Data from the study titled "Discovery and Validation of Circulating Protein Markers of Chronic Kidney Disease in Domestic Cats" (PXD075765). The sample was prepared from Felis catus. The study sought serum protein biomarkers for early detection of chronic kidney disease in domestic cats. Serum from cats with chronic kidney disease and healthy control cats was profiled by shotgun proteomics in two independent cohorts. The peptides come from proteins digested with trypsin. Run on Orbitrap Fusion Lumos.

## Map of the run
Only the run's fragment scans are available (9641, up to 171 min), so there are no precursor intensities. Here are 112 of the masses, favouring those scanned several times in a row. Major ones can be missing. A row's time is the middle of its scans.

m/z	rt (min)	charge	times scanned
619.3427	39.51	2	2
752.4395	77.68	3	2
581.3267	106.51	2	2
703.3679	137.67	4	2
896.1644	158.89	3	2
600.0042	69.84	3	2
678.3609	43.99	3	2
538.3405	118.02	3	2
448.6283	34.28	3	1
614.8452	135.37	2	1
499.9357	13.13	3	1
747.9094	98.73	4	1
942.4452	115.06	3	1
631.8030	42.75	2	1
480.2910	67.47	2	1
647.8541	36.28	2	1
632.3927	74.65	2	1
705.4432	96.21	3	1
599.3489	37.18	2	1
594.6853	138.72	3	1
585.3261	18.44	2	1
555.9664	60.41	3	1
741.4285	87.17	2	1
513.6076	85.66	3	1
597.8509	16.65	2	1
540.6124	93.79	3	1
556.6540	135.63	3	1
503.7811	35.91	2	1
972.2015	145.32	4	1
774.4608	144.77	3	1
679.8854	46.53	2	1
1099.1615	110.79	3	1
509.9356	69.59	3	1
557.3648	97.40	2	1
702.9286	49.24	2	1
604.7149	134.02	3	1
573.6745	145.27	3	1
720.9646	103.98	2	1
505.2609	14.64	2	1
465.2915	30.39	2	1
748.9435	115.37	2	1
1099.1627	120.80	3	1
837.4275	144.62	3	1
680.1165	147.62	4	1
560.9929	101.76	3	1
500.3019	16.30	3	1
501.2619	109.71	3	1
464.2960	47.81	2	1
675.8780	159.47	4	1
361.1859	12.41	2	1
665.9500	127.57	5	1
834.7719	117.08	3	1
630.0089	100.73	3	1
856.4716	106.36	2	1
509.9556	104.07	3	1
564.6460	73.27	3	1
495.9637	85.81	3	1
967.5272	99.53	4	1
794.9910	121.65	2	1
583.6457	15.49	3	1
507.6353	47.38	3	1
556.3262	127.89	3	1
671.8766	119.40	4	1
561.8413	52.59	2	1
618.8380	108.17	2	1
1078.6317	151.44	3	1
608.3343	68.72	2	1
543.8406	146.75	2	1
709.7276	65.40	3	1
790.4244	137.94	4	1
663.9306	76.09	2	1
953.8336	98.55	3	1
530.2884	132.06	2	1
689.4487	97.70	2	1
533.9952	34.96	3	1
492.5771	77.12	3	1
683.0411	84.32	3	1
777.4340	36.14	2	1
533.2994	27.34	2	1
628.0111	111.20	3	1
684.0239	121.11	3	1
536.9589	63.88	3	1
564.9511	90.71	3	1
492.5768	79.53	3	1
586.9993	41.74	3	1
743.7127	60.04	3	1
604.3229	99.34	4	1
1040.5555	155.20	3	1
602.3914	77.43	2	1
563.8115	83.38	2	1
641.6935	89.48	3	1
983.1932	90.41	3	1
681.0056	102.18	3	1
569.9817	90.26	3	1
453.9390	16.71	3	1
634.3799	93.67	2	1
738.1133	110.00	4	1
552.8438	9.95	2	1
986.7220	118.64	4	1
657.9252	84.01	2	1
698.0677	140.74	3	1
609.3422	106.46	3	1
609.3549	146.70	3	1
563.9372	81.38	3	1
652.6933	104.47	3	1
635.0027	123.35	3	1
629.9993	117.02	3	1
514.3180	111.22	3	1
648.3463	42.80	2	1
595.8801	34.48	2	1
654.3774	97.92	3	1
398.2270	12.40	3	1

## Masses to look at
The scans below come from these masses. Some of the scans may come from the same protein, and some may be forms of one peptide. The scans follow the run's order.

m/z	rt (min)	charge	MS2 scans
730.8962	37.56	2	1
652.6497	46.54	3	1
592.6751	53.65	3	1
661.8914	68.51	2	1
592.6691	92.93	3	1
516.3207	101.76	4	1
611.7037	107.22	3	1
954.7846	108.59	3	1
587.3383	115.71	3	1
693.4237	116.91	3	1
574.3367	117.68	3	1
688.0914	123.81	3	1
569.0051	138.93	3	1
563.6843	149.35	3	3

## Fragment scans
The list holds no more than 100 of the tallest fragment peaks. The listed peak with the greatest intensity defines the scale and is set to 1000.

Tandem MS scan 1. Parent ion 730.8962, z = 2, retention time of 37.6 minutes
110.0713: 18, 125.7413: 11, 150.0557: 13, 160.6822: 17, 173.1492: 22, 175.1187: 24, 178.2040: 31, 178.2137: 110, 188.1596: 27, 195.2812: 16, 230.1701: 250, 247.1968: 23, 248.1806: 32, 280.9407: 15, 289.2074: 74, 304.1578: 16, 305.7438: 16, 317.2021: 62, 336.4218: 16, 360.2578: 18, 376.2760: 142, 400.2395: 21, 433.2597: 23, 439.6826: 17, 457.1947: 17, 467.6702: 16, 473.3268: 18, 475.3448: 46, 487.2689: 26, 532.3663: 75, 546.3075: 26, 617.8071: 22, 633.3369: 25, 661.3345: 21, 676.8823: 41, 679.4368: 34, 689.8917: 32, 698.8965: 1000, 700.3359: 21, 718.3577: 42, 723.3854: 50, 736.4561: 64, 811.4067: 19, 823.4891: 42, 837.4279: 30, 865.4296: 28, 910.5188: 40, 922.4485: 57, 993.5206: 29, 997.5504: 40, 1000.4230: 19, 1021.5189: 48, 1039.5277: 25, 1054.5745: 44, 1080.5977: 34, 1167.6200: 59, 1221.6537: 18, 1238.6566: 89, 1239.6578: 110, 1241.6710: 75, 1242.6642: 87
Suggested sequence: (tmt)-SM(ox)SSSGFGVK(tmt)
Confidence: 99%
Source protein: Complement component C8 beta chain (DNER, A0ABI8A649)
Peaks accounted for:
- 376.2760: y1
- 475.3448: y2
- 532.3663: y3
- 679.4368: y4
- 736.4561: y5
- 823.4891: y6
- 910.5188: y7
- 997.5504: y8
- 317.2021: b1
- 400.2395: b2-CH4SO
- 487.2689: b3-CH4SO
- 661.3345: b5-CH4SO
- 718.3577: b6-CH4SO
- 865.4296: b7-CH4SO
- 922.4485: b8-CH4SO
- 1021.5189: b9-CH4SO
- 289.2074: a1
- 698.8965: precursor-CH4SO 2+
- 230.1701: cleaved tag

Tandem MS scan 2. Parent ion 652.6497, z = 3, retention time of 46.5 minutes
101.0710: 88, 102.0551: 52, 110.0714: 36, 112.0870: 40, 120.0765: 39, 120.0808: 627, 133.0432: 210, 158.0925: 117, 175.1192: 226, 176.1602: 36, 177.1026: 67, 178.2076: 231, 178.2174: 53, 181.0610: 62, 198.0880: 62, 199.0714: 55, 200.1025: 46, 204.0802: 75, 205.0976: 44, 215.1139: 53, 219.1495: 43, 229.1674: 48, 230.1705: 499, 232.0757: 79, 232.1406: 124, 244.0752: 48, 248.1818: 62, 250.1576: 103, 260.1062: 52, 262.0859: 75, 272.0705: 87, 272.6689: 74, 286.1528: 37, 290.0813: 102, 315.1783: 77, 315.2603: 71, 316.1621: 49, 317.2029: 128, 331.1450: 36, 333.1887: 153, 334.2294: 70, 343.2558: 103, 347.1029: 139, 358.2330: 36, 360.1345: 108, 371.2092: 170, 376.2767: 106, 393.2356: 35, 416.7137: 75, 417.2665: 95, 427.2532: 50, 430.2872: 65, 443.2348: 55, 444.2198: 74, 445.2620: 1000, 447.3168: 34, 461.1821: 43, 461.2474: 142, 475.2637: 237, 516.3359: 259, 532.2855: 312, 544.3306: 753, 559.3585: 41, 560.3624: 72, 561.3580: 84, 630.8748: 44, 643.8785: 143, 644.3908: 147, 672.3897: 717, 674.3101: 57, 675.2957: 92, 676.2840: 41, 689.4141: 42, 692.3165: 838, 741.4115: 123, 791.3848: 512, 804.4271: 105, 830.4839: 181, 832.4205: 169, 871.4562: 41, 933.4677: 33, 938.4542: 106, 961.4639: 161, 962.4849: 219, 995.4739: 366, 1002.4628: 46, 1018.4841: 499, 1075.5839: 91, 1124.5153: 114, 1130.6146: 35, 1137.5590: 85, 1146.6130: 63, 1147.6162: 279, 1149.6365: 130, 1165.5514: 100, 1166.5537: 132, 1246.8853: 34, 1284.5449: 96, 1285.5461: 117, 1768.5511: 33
Suggested sequence: (tmt)-SQVQC(cam)EGFVC(cam)AQTGR
Confidence: 99%
Source protein: Complement component C8 beta chain (DNER, A0ABI8A649)
Peaks accounted for:
- 175.1192: y1
- 232.1406: y2
- 333.1887: y3
- 461.2474: y4
- 532.2855: y5
- 692.3165: y6
- 791.3848: y7
- 938.4542: y8
- 995.4739: y9
- 1124.5153: y10
- 1284.5449: y11
- 317.2029: b1
- 445.2620: b2
- 544.3306: b3
- 672.3897: b4
- 832.4205: b5
- 961.4639: b6
- 1018.4841: b7
- 1165.5514: b8
- 158.0925: y1-NH3
- 215.1139: y2-NH3
- 315.1783: y3-H2O
- 316.1621: y3-NH3
- 443.2348: y4-H2O
- 444.2198: y4-NH3
- 674.3101: y6-H2O
- 675.2957: y6-NH3
- 427.2532: b2-H2O
- 417.2665: a2
- 516.3359: a3
- 644.3908: a4
- 804.4271: a5
- 933.4677: a6
- 1137.5590: a8
- 177.1026: int. GF-CO
- 200.1025: int. AQ
- 204.0802: int. C(cam)A-CO
- 205.0976: int. GF
- 232.0757: int. C(cam)A
- 260.1062: int. VC(cam)
- 262.0859: int. C(cam)E-CO
- 272.0705: int. C(cam)E-H2O
- 290.0813: int. C(cam)E
- 331.1450: int. VC(cam)A
- 347.1029: int. C(cam)EG
- 360.1345: int. C(cam)AQ
- 461.1821: int. C(cam)AQT
- 101.0710: imm Q
- 102.0551: imm E
- 112.0870: imm R-NH3
- 120.0808: imm F
- 133.0432: imm C(cam)
- 230.1705: cleaved tag
- 1166.5537: b8 iso1
- 1285.5461: y11 iso1

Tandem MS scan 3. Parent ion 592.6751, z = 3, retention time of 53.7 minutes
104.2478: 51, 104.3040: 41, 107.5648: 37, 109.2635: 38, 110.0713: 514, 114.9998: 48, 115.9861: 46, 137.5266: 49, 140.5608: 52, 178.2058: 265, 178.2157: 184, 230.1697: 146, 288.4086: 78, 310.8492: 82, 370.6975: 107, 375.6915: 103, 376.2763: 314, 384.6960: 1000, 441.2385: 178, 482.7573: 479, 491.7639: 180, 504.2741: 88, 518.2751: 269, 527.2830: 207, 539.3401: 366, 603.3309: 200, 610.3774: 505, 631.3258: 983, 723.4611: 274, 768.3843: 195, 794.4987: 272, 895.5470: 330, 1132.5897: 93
Suggested sequence: (tmt)-GGASEHITALAYK(tmt)
Confidence: 99%
Source protein: Complement component C8 beta chain (DNER, A0ABI8A649)
Peaks accounted for:
- 376.2763: y1
- 539.3401: y2
- 610.3774: y3
- 723.4611: y4
- 794.4987: y5
- 895.5470: y6
- 631.3258: b5
- 768.3843: b6
- 384.6960: b6 2+
- 441.2385: b7 2+
- 491.7639: b8 2+
- 527.2830: b9 2+
- 375.6915: b6-H2O 2+
- 482.7573: b8-H2O 2+
- 518.2751: b9-H2O 2+
- 603.3309: a5
- 110.0713: imm H
- 230.1697: cleaved tag

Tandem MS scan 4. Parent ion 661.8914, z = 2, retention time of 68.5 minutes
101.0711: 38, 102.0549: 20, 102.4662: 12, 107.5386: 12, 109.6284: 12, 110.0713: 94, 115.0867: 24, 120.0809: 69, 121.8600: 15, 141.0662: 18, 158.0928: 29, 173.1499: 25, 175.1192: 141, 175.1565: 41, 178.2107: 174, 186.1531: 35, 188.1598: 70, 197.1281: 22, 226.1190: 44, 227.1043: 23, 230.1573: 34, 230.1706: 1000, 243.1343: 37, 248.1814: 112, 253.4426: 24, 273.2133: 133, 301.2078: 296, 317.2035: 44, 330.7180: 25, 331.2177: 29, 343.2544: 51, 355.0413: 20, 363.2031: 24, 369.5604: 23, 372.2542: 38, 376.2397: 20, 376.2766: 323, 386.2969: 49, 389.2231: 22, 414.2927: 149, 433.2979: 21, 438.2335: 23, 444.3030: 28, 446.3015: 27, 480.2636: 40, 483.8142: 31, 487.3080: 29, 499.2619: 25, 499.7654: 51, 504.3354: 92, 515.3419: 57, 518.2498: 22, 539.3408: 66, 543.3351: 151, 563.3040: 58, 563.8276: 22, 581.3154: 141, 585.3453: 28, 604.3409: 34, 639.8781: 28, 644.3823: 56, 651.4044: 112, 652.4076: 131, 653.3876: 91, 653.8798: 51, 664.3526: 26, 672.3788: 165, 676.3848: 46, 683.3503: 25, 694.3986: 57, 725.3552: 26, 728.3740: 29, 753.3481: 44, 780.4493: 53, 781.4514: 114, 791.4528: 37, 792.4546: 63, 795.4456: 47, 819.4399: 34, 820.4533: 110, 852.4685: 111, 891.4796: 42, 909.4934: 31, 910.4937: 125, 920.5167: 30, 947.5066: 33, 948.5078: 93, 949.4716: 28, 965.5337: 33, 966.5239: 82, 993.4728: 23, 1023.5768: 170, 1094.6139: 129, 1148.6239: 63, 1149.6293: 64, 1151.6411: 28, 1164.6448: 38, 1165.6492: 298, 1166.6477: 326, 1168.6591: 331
Suggested sequence: (tmt)-ALEEFQK(tmt)
Confidence: 75%
Source protein: Complement component C8 beta chain (DNER, A0ABI8A649), if the peptide is right
Peaks accounted for:
- 376.2766: y1
- 504.3354: y2
- 651.4044: y3
- 780.4493: y4
- 909.4934: y5
- 301.2078: b1
- 414.2927: b2
- 543.3351: b3
- 672.3788: b4
- 819.4399: b5
- 947.5066: b6
- 487.3080: y2-NH3
- 891.4796: y5-H2O
- 273.2133: a1
- 386.2969: a2
- 515.3419: a3
- 644.3823: a4
- 791.4528: a5
- 101.0711: imm Q
- 102.0549: imm E
- 120.0809: imm F
- 230.1706: cleaved tag

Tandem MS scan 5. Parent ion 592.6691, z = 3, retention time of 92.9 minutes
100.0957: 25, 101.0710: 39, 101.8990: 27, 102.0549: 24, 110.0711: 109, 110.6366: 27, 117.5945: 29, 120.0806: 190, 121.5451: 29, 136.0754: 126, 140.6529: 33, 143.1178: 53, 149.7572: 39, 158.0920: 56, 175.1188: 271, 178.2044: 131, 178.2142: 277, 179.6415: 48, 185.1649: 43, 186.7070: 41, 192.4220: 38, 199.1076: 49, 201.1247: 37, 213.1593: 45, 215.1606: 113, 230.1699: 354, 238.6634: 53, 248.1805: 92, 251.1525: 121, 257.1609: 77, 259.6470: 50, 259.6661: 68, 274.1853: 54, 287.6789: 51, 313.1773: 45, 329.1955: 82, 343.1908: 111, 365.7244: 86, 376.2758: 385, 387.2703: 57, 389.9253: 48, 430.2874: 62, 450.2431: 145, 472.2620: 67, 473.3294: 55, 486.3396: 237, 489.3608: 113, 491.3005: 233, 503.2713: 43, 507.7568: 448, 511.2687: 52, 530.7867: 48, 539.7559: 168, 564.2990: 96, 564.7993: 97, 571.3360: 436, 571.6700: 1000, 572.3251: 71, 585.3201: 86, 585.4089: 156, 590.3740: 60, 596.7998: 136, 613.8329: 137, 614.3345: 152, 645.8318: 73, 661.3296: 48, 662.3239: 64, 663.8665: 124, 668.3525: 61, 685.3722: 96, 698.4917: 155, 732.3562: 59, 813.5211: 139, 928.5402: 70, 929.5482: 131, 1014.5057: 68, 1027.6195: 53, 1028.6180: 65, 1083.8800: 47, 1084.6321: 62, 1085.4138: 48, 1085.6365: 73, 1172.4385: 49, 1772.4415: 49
Suggested sequence: (tmt)-RDTM(ox)VDDLVVLVR
Confidence: 99%
Source protein: Complement component C8 beta chain (DNER, A0ABI8A649)
Peaks accounted for:
- 175.1188: y1
- 274.1853: y2
- 387.2703: y3
- 486.3396: y4
- 585.4089: y5
- 698.4917: y6
- 813.5211: y7
- 928.5402: y8
- 1027.6195: y9
- 251.1525: b2 2+
- 539.7559: b7 2+
- 645.8318: b9 2+
- 158.0920: y1-NH3
- 257.1609: y2-NH3
- 585.3201: b3-NH3
- 732.3562: b4-NH3
- 1014.5057: b7-CH4SO
- 571.3360: precursor-CH4SO 3+
- 230.1699: cleaved tag
- 1028.6180: y9 iso1

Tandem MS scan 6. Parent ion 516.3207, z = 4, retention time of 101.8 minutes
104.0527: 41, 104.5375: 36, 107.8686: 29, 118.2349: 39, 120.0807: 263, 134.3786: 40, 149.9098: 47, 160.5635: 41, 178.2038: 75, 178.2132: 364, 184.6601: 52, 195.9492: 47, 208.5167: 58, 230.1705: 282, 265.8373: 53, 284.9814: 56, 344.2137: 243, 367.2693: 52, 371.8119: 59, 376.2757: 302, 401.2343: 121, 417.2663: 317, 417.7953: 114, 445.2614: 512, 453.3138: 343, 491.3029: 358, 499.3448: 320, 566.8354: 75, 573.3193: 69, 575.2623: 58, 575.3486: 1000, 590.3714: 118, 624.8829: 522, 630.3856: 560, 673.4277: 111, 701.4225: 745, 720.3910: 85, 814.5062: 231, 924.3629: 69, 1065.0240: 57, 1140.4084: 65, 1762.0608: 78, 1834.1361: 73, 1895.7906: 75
Suggested sequence: (tmt)-VGLMAIVDEATK(tmt)K(tmt)
Confidence: 99%
Source protein: Apolipoprotein A-I (APOA1, A0ABI7YH13)
Peaks accounted for:
- 376.2757: y1
- 367.2693: y2 2+
- 417.7953: y3 2+
- 453.3138: y4 2+
- 575.3486: y6 2+
- 624.8829: y7 2+
- 499.3448: b3
- 630.3856: b4
- 701.4225: b5
- 814.5062: b6
- 566.8354: y6-NH3 2+
- 673.4277: a5
- 104.0527: imm M
- 230.1705: cleaved tag

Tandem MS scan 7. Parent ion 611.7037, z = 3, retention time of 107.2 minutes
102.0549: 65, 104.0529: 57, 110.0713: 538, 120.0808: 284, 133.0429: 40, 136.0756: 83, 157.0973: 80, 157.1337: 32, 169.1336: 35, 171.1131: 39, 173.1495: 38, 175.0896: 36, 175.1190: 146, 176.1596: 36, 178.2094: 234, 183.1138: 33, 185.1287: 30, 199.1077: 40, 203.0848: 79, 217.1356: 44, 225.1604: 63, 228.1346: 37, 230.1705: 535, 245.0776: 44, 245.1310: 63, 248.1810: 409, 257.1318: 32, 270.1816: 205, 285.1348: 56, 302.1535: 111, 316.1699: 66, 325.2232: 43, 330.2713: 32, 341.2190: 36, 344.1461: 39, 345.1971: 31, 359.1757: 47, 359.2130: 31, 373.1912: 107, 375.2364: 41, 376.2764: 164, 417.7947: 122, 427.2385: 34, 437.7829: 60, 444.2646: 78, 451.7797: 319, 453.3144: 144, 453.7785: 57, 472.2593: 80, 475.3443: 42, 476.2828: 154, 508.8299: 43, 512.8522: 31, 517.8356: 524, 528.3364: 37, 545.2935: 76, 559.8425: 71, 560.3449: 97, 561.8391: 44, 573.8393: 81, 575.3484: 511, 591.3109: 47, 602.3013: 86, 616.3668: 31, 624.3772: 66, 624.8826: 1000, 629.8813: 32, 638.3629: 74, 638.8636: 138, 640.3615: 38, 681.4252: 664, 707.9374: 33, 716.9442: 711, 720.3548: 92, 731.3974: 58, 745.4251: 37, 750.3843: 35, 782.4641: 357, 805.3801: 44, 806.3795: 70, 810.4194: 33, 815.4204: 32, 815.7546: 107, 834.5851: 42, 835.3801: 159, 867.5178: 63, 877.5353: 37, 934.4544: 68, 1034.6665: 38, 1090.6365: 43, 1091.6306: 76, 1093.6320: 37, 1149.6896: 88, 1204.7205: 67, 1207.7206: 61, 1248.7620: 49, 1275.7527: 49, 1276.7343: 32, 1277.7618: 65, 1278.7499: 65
Relative to scan 6, this peptide measures about 229.16 Da lighter. The peaks in common include scan 6's y1, y3 2+, y4 2+, y6 2+ and y7 2+. Moved by the same mass: that scan's b3 to 270.1816, b5 to 472.2593.
Suggested sequence: VGLMAIVDEATK(tmt)K(tmt)
Confidence: 99%
Source protein: Apolipoprotein A-I (APOA1, A0ABI7YH13)
Peaks accounted for:
- 376.2764: y1
- 834.5851: y3
- 417.7947: y3 2+
- 453.3144: y4 2+
- 1034.6665: y5
- 517.8356: y5 2+
- 1149.6896: y6
- 575.3484: y6 2+
- 1248.7620: y7
- 624.8826: y7 2+
- 681.4252: y8 2+
- 716.9442: y9 2+
- 782.4641: y10 2+
- 867.5178: y12 2+
- 157.0973: b2
- 270.1816: b3
- 472.2593: b5
- 508.8299: y5-H2O 2+
- 616.3668: y7-NH3 2+
- 707.9374: y9-H2O 2+
- 444.2646: a5
- 157.1337: int. AI-CO
- 171.1131: int. GL
- 175.0896: int. MA-CO
- 185.1287: int. AI
- 203.0848: int. MA
- 217.1356: int. LM-CO
- 245.0776: int. DE
- 245.1310: int. LM
- 302.1535: int. GLM
- 316.1699: int. LMA
- 344.1461: int. VDE
- 373.1912: int. GLMA
- 102.0549: imm E
- 104.0529: imm M
- 230.1705: cleaved tag

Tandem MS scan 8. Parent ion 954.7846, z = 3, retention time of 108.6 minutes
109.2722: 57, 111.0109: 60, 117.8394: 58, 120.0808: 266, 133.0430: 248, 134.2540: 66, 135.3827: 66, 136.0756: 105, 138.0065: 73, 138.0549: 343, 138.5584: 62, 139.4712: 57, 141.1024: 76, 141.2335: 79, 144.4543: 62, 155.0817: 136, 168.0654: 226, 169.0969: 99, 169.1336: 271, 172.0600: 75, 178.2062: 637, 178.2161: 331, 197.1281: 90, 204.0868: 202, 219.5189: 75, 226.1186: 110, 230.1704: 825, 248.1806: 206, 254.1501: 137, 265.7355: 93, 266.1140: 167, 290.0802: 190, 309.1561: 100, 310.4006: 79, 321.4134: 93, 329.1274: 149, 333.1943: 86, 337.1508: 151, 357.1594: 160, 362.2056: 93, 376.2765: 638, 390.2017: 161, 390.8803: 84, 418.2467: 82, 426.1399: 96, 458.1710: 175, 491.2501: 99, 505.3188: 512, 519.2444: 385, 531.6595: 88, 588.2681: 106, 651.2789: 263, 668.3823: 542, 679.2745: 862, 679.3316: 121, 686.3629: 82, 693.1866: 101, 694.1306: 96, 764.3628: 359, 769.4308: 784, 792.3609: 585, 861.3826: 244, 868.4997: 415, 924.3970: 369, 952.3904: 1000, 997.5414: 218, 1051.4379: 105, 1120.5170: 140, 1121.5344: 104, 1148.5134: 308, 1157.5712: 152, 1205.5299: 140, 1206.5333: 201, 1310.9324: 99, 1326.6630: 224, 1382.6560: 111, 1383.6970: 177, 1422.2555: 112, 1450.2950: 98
Suggested sequence: (tmt)-C(cam)EC(cam)IC(cam)PVGFQGPAC(cam)EVTYEK(tmt)
Confidence: 99%
Source protein: Complement component C8 beta chain (DNER, A0ABI8A649)
Peaks accounted for:
- 376.2765: y1
- 505.3188: y2
- 668.3823: y3
- 769.4308: y4
- 868.4997: y5
- 997.5414: y6
- 1157.5712: y7
- 390.2017: b1
- 519.2444: b2
- 679.2745: b3
- 792.3609: b4
- 952.3904: b5
- 1148.5134: b7
- 1205.5299: b8
- 362.2056: a1
- 491.2501: a2
- 651.2789: a3
- 764.3628: a4
- 924.3970: a5
- 1120.5170: a7
- 141.1024: int. PA-CO
- 155.0817: int. GP
- 169.0969: int. PA
- 169.1336: int. PV-CO
- 197.1281: int. PV
- 226.1186: int. GPA
- 254.1501: int. PVG
- 290.0802: int. EC(cam)
- 329.1274: int. PAC(cam)
- 357.1594: int. C(cam)PV
- 458.1710: int. PAC(cam)E
- 120.0808: imm F
- 133.0430: imm C(cam)
- 136.0756: imm Y
- 230.1704: cleaved tag
- 1206.5333: b8 iso1

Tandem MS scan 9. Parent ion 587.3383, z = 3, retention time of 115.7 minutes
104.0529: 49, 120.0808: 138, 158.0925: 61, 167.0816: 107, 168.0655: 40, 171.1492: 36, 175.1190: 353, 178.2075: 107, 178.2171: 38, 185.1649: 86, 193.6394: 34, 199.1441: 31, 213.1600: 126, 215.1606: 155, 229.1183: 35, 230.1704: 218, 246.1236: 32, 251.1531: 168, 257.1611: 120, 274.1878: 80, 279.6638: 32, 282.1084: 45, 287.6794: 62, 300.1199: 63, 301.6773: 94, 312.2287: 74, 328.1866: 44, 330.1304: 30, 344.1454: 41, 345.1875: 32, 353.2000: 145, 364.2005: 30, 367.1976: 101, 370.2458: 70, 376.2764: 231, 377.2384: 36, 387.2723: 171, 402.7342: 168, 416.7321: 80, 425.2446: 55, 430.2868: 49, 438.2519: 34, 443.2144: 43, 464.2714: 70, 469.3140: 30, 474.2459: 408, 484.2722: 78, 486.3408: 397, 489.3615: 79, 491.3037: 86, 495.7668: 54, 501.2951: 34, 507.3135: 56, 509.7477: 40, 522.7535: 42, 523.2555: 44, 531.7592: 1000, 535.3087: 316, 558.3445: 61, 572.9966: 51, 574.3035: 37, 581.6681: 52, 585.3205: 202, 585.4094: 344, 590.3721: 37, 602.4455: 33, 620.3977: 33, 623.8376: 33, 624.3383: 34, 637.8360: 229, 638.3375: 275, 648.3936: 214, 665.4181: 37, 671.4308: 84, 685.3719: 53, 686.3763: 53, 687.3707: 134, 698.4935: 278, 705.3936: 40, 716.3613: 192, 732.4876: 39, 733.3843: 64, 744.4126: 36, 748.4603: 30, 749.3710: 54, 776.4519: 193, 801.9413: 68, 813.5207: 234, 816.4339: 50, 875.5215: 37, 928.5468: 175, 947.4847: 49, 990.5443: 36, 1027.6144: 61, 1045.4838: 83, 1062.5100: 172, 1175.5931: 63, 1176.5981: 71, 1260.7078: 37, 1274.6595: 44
Relative to scan 5, the neutral mass is about 15.99 Da lighter. Shared peaks include scan 5's y2, y3, y4, y5, y6, y7, y8 and y9. Moved by the same mass, divided by the ion's charge: scan 5's b7 2+ to 531.7592, b9 2+ to 637.8360.
Suggested sequence: (tmt)-RDTMVDDLVVLVR
Confidence: 99%
Source protein: Complement component C8 beta chain (DNER, A0ABI8A649)
Peaks accounted for:
- 175.1190: y1
- 274.1878: y2
- 387.2723: y3
- 486.3408: y4
- 585.4094: y5
- 698.4935: y6
- 813.5207: y7
- 928.5468: y8
- 1027.6144: y9
- 193.6394: b1 2+
- 501.2951: b2
- 251.1531: b2 2+
- 301.6773: b3 2+
- 733.3843: b4
- 367.1976: b4 2+
- 416.7321: b5 2+
- 947.4847: b6
- 474.2459: b6 2+
- 1062.5100: b7
- 531.7592: b7 2+
- 1175.5931: b8
- 1274.6595: b9
- 637.8360: b9 2+
- 687.3707: b10 2+
- 158.0925: y1-NH3
- 257.1611: y2-NH3
- 370.2458: y3-NH3
- 469.3140: y4-NH3
- 484.2722: b2-NH3
- 585.3205: b3-NH3
- 716.3613: b4-NH3
- 1045.4838: b7-NH3
- 522.7535: b7-H2O 2+
- 705.3936: a4
- 171.1492: int. VV-CO
- 185.1649: int. LV-CO
- 199.1441: int. VV
- 213.1600: int. LV
- 229.1183: int. DL
- 312.2287: int. LVV
- 328.1866: int. DLV
- 330.1304: int. VDD
- 344.1454: int. DDL
- 443.2144: int. VDDL
- 104.0529: imm M
- 230.1704: cleaved tag
- 523.2555: b7-H2O 2+ iso1
- 638.3375: b9 2+ iso1
- 1176.5981: b8 iso1

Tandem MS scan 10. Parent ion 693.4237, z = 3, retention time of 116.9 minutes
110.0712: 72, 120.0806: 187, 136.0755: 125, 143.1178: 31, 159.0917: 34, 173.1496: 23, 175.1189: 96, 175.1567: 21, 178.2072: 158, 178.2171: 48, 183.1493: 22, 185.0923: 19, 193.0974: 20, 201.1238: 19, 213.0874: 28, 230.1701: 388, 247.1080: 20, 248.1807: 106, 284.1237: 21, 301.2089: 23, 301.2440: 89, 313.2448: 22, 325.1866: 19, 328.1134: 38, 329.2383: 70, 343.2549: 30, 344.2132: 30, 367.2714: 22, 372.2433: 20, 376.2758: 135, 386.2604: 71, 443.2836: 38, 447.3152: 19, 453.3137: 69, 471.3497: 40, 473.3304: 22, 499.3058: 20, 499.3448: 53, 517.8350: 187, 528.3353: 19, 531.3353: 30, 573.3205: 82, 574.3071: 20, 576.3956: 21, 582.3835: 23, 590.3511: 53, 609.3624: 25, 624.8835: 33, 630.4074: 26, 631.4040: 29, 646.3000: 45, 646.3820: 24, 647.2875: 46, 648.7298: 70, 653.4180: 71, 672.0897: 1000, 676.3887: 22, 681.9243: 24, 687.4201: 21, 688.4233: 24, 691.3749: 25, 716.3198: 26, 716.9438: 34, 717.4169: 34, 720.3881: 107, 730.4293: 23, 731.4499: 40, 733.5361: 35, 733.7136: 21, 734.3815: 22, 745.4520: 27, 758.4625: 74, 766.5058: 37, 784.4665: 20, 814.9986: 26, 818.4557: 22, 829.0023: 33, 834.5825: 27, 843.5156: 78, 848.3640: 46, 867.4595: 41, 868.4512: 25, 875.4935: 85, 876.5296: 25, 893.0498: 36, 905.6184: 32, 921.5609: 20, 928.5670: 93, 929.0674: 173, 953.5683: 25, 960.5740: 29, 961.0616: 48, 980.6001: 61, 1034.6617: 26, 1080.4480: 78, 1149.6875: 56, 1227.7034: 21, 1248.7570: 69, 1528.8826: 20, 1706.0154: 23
Compared with scan 6, the neutral mass is about 16.00 Da heavier. Shared peaks include scan 6's b3, y1, y2 2+, y4 2+ and y7 2+. Shifted by that mass: that scan's b4 to 646.3820, b5 to 717.4169.
Suggested sequence: (tmt)-VGLM(ox)AIVDEATK(tmt)K(tmt)
Confidence: 99%
Source protein: Apolipoprotein A-I (APOA1, A0ABI7YH13)
Peaks accounted for:
- 376.2758: y1
- 733.5361: y2
- 367.2714: y2 2+
- 834.5825: y3
- 905.6184: y4
- 453.3137: y4 2+
- 1034.6617: y5
- 517.8350: y5 2+
- 1149.6875: y6
- 1248.7570: y7
- 624.8835: y7 2+
- 716.9438: y9 2+
- 329.2383: b1
- 386.2604: b2
- 499.3448: b3
- 646.3820: b4
- 717.4169: b5
- 582.3835: b4-CH4SO
- 653.4180: b5-CH4SO
- 766.5058: b6-CH4SO
- 980.6001: b8-CH4SO
- 301.2440: a1
- 471.3497: a3
- 672.0897: precursor-CH4SO 3+
- 687.4201: precursor-H2O 3+
- 230.1701: cleaved tag

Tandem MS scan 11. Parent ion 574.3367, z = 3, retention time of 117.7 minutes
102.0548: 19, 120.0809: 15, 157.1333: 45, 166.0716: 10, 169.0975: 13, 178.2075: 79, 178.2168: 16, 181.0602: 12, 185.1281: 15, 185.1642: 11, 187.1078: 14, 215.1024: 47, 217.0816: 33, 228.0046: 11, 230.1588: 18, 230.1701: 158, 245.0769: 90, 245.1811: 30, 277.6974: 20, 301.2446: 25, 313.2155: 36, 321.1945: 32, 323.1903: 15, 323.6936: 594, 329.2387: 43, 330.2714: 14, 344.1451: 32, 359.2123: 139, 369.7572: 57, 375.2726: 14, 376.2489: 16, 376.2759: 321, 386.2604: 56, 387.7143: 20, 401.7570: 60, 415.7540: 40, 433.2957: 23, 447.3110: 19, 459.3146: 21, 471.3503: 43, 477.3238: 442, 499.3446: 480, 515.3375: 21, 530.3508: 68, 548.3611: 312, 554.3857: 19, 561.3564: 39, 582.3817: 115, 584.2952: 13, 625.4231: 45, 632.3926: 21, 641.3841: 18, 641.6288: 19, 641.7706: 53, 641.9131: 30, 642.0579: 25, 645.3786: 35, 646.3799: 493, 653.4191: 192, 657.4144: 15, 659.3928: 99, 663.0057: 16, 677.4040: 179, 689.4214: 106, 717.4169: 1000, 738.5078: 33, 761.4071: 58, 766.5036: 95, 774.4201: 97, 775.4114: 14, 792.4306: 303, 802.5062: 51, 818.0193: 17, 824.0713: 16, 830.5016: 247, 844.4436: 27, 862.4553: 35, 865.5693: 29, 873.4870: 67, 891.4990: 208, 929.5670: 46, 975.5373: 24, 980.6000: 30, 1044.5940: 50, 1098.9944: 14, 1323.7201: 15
Against scan 10, the neutral mass is about 357.26 Da lighter. Recurring here: that scan's b1, b2, b3, b4, b5 and y1. Moved by the same mass: scan 10's y3 to 477.3238 (y2 here), y4 to 548.3611 (y3 here), y5 to 677.4040 (y4 here), y6 to 792.4306 (y5 here), y7 to 891.4990 (y6 here).
Suggested sequence: (tmt)-VGLM(ox)AIVDEATK(tmt)
Confidence: 99%
Source protein: Apolipoprotein A-I (APOA1, A0ABI7YH13)
Peaks accounted for:
- 376.2759: y1
- 477.3238: y2
- 548.3611: y3
- 677.4040: y4
- 792.4306: y5
- 891.4990: y6
- 329.2387: b1
- 386.2604: b2
- 499.3446: b3
- 646.3799: b4
- 717.4169: b5
- 830.5016: b6
- 929.5670: b7
- 1044.5940: b8
- 459.3146: y2-H2O
- 230.1588: y2-H2O 2+
- 530.3508: y3-H2O
- 659.3928: y4-H2O
- 774.4201: y5-H2O
- 775.4114: y5-NH3
- 387.7143: y5-H2O 2+
- 873.4870: y6-H2O
- 582.3817: b4-CH4SO
- 653.4191: b5-CH4SO
- 766.5036: b6-CH4SO
- 865.5693: b7-CH4SO
- 980.6000: b8-CH4SO
- 301.2446: a1
- 471.3503: a3
- 689.4214: a5
- 802.5062: a6
- 157.1333: int. AI-CO
- 185.1281: int. AI
- 187.1078: int. VD-CO
- 215.1024: int. VD
- 217.0816: int. DE-CO
- 245.0769: int. DE
- 344.1451: int. VDE
- 102.0548: imm E
- 230.1701: cleaved tag

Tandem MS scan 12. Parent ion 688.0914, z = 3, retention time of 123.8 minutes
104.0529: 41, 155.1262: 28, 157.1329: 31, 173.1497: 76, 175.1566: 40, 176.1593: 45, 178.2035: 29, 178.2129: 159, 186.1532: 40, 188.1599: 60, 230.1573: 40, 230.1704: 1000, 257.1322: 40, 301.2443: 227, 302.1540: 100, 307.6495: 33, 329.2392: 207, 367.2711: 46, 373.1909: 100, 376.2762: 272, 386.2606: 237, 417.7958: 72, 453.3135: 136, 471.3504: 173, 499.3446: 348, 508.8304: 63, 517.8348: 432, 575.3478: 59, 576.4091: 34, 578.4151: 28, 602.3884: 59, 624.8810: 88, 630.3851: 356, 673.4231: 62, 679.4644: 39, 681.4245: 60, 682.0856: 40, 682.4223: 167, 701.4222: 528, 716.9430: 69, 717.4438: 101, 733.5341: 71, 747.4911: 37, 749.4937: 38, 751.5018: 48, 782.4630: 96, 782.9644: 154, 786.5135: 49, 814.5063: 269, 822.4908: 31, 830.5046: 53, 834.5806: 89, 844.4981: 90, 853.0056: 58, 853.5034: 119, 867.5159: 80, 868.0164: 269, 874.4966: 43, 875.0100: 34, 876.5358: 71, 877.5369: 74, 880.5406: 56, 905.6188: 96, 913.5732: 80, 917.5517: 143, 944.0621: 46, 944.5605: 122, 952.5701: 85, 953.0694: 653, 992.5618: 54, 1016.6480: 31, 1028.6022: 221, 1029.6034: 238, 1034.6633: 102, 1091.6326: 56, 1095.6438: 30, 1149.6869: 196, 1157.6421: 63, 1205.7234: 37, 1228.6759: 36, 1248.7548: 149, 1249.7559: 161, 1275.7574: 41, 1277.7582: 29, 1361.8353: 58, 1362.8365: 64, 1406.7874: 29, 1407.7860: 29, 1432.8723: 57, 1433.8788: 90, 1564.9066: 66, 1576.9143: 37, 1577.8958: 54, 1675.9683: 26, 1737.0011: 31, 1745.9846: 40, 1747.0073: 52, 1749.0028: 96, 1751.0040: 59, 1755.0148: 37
The same neutral mass as scan 6, at another charge, but 22 min later. Recurring here: that scan's b5, b6, y1, y2 2+, y3 2+, y4 2+, y6 2+ and y7 2+.
Suggested sequence: (tmt)-VGLMAIVDEATK(tmt)K(tmt)
Confidence: 99%
Source protein: Apolipoprotein A-I (APOA1, A0ABI7YH13)
Peaks accounted for:
- 376.2762: y1
- 733.5341: y2
- 367.2711: y2 2+
- 834.5806: y3
- 417.7958: y3 2+
- 905.6188: y4
- 453.3135: y4 2+
- 1034.6633: y5
- 517.8348: y5 2+
- 1149.6869: y6
- 575.3478: y6 2+
- 1248.7548: y7
- 624.8810: y7 2+
- 1361.8353: y8
- 681.4245: y8 2+
- 1432.8723: y9
- 716.9430: y9 2+
- 782.4630: y10 2+
- 867.5159: y12 2+
- 329.2392: b1
- 386.2606: b2
- 499.3446: b3
- 630.3851: b4
- 701.4222: b5
- 814.5063: b6
- 913.5732: b7
- 1028.6022: b8
- 1157.6421: b9
- 1228.6759: b10
- 1016.6480: y5-H2O
- 508.8304: y5-H2O 2+
- 301.2443: a1
- 471.3504: a3
- 602.3884: a4
- 673.4231: a5
- 786.5135: a6
- 682.0856: precursor-H2O 3+
- 302.1540: int. GLM
- 373.1909: int. GLMA
- 104.0529: imm M
- 230.1704: cleaved tag
- 717.4438: y9 2+ iso1
- 782.9644: y10 2+ iso1
- 1029.6034: b8 iso1
- 1249.7559: y7 iso1
- 1362.8365: y8 iso1
- 1433.8788: y9 iso1

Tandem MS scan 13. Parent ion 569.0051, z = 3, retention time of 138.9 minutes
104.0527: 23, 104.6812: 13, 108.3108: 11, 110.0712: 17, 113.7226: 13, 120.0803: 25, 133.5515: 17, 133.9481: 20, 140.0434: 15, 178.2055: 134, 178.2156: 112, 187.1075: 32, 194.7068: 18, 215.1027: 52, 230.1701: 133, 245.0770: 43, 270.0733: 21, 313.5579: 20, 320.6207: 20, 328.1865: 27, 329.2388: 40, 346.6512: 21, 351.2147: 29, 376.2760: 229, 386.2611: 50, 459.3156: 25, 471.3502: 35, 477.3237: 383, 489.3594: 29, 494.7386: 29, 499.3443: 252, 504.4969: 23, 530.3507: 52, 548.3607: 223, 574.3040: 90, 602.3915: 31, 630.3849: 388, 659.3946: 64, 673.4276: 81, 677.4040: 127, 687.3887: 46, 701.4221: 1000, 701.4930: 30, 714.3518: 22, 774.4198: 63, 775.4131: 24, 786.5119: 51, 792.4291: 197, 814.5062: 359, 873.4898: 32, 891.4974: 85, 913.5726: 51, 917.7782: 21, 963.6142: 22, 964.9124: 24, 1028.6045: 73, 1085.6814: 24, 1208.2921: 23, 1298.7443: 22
Compared with scan 11, the neutral mass is about 15.99 Da lighter. Shared peaks include scan 11's b2, b3, y1, y2, y3, y4, y5 and y6. Moved by the same mass: scan 11's b4 to 630.3849, b5 to 701.4221, b6 to 814.5062, b7 to 913.5726, b8 to 1028.6045.
Suggested sequence: (tmt)-VGLMAIVDEATK(tmt)
Confidence: 99%
Source protein: Apolipoprotein A-I (APOA1, A0ABI7YH13)
Peaks accounted for:
- 376.2760: y1
- 477.3237: y2
- 548.3607: y3
- 677.4040: y4
- 792.4291: y5
- 891.4974: y6
- 329.2388: b1
- 386.2611: b2
- 499.3443: b3
- 630.3849: b4
- 701.4221: b5
- 814.5062: b6
- 913.5726: b7
- 1028.6045: b8
- 459.3156: y2-H2O
- 530.3507: y3-H2O
- 659.3946: y4-H2O
- 774.4198: y5-H2O
- 873.4898: y6-H2O
- 471.3502: a3
- 602.3915: a4
- 673.4276: a5
- 786.5119: a6
- 187.1075: int. VD-CO
- 215.1027: int. VD
- 245.0770: int. DE
- 328.1865: int. IVD
- 104.0527: imm M
- 230.1701: cleaved tag

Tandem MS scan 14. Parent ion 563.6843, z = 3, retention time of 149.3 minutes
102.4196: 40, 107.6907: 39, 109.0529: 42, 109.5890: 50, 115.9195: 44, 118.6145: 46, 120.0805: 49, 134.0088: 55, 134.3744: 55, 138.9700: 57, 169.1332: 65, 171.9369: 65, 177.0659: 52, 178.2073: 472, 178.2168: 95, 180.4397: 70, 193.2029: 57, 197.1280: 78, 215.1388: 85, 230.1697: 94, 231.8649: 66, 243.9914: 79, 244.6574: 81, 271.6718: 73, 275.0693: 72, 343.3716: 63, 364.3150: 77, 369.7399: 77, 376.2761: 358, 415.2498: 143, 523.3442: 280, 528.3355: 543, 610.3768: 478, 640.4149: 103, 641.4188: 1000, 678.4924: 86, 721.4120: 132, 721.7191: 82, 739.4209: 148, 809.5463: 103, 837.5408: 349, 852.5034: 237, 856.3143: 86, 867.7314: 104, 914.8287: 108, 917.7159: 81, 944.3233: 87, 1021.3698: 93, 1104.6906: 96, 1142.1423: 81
Suggested sequence: (tmt)-QGLLPVLESFK(tmt)
Confidence: 99%
Source protein: Apolipoprotein A-I (APOA1, A0ABI7YH13)
Peaks accounted for:
- 376.2761: y1
- 523.3442: y2
- 610.3768: y3
- 739.4209: y4
- 852.5034: y5
- 415.2498: b2
- 528.3355: b3
- 641.4188: b4
- 837.5408: b6
- 721.4120: y4-H2O
- 809.5463: a6
- 169.1332: int. PV-CO
- 197.1280: int. PV
- 120.0805: imm F
- 230.1697: cleaved tag

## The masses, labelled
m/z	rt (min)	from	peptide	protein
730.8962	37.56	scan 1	(tmt)-SM(ox)SSSGFGVK(tmt)	DNER
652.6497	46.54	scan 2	(tmt)-SQVQC(cam)EGFVC(cam)AQTGR	DNER
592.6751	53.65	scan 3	(tmt)-GGASEHITALAYK(tmt)	DNER
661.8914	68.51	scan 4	(tmt)-ALEEFQK(tmt) (uncertain)	DNER, if the peptide is right
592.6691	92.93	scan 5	(tmt)-RDTM(ox)VDDLVVLVR	DNER
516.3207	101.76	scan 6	(tmt)-VGLMAIVDEATK(tmt)K(tmt)	APOA1
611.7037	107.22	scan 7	VGLMAIVDEATK(tmt)K(tmt)	APOA1
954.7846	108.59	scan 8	(tmt)-C(cam)EC(cam)IC(cam)PVGFQGPAC(cam)EVTYEK(tmt)	DNER
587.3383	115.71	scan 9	(tmt)-RDTMVDDLVVLVR	DNER
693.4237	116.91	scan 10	(tmt)-VGLM(ox)AIVDEATK(tmt)K(tmt)	APOA1
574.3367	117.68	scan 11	(tmt)-VGLM(ox)AIVDEATK(tmt)	APOA1
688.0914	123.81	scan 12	(tmt)-VGLMAIVDEATK(tmt)K(tmt)	APOA1
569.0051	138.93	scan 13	(tmt)-VGLMAIVDEATK(tmt)	APOA1
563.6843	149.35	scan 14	(tmt)-QGLLPVLESFK(tmt)	APOA1

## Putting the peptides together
- Scans 1, 2, 3, 5, 8 and 9: 5 peptides of Complement component C8 beta chain (DNER, A0ABI8A649). These scans cover residues 142-156, 274-283, 440-465 and 545-564 of its 614 residues. Scan 4 may belong here too.
- Scans 6, 7, 10, 11, 12, 13 and 14: 3 peptides of Apolipoprotein A-I (APOA1, A0ABI7YH13). These scans cover residues 289-312 of its 316 residues.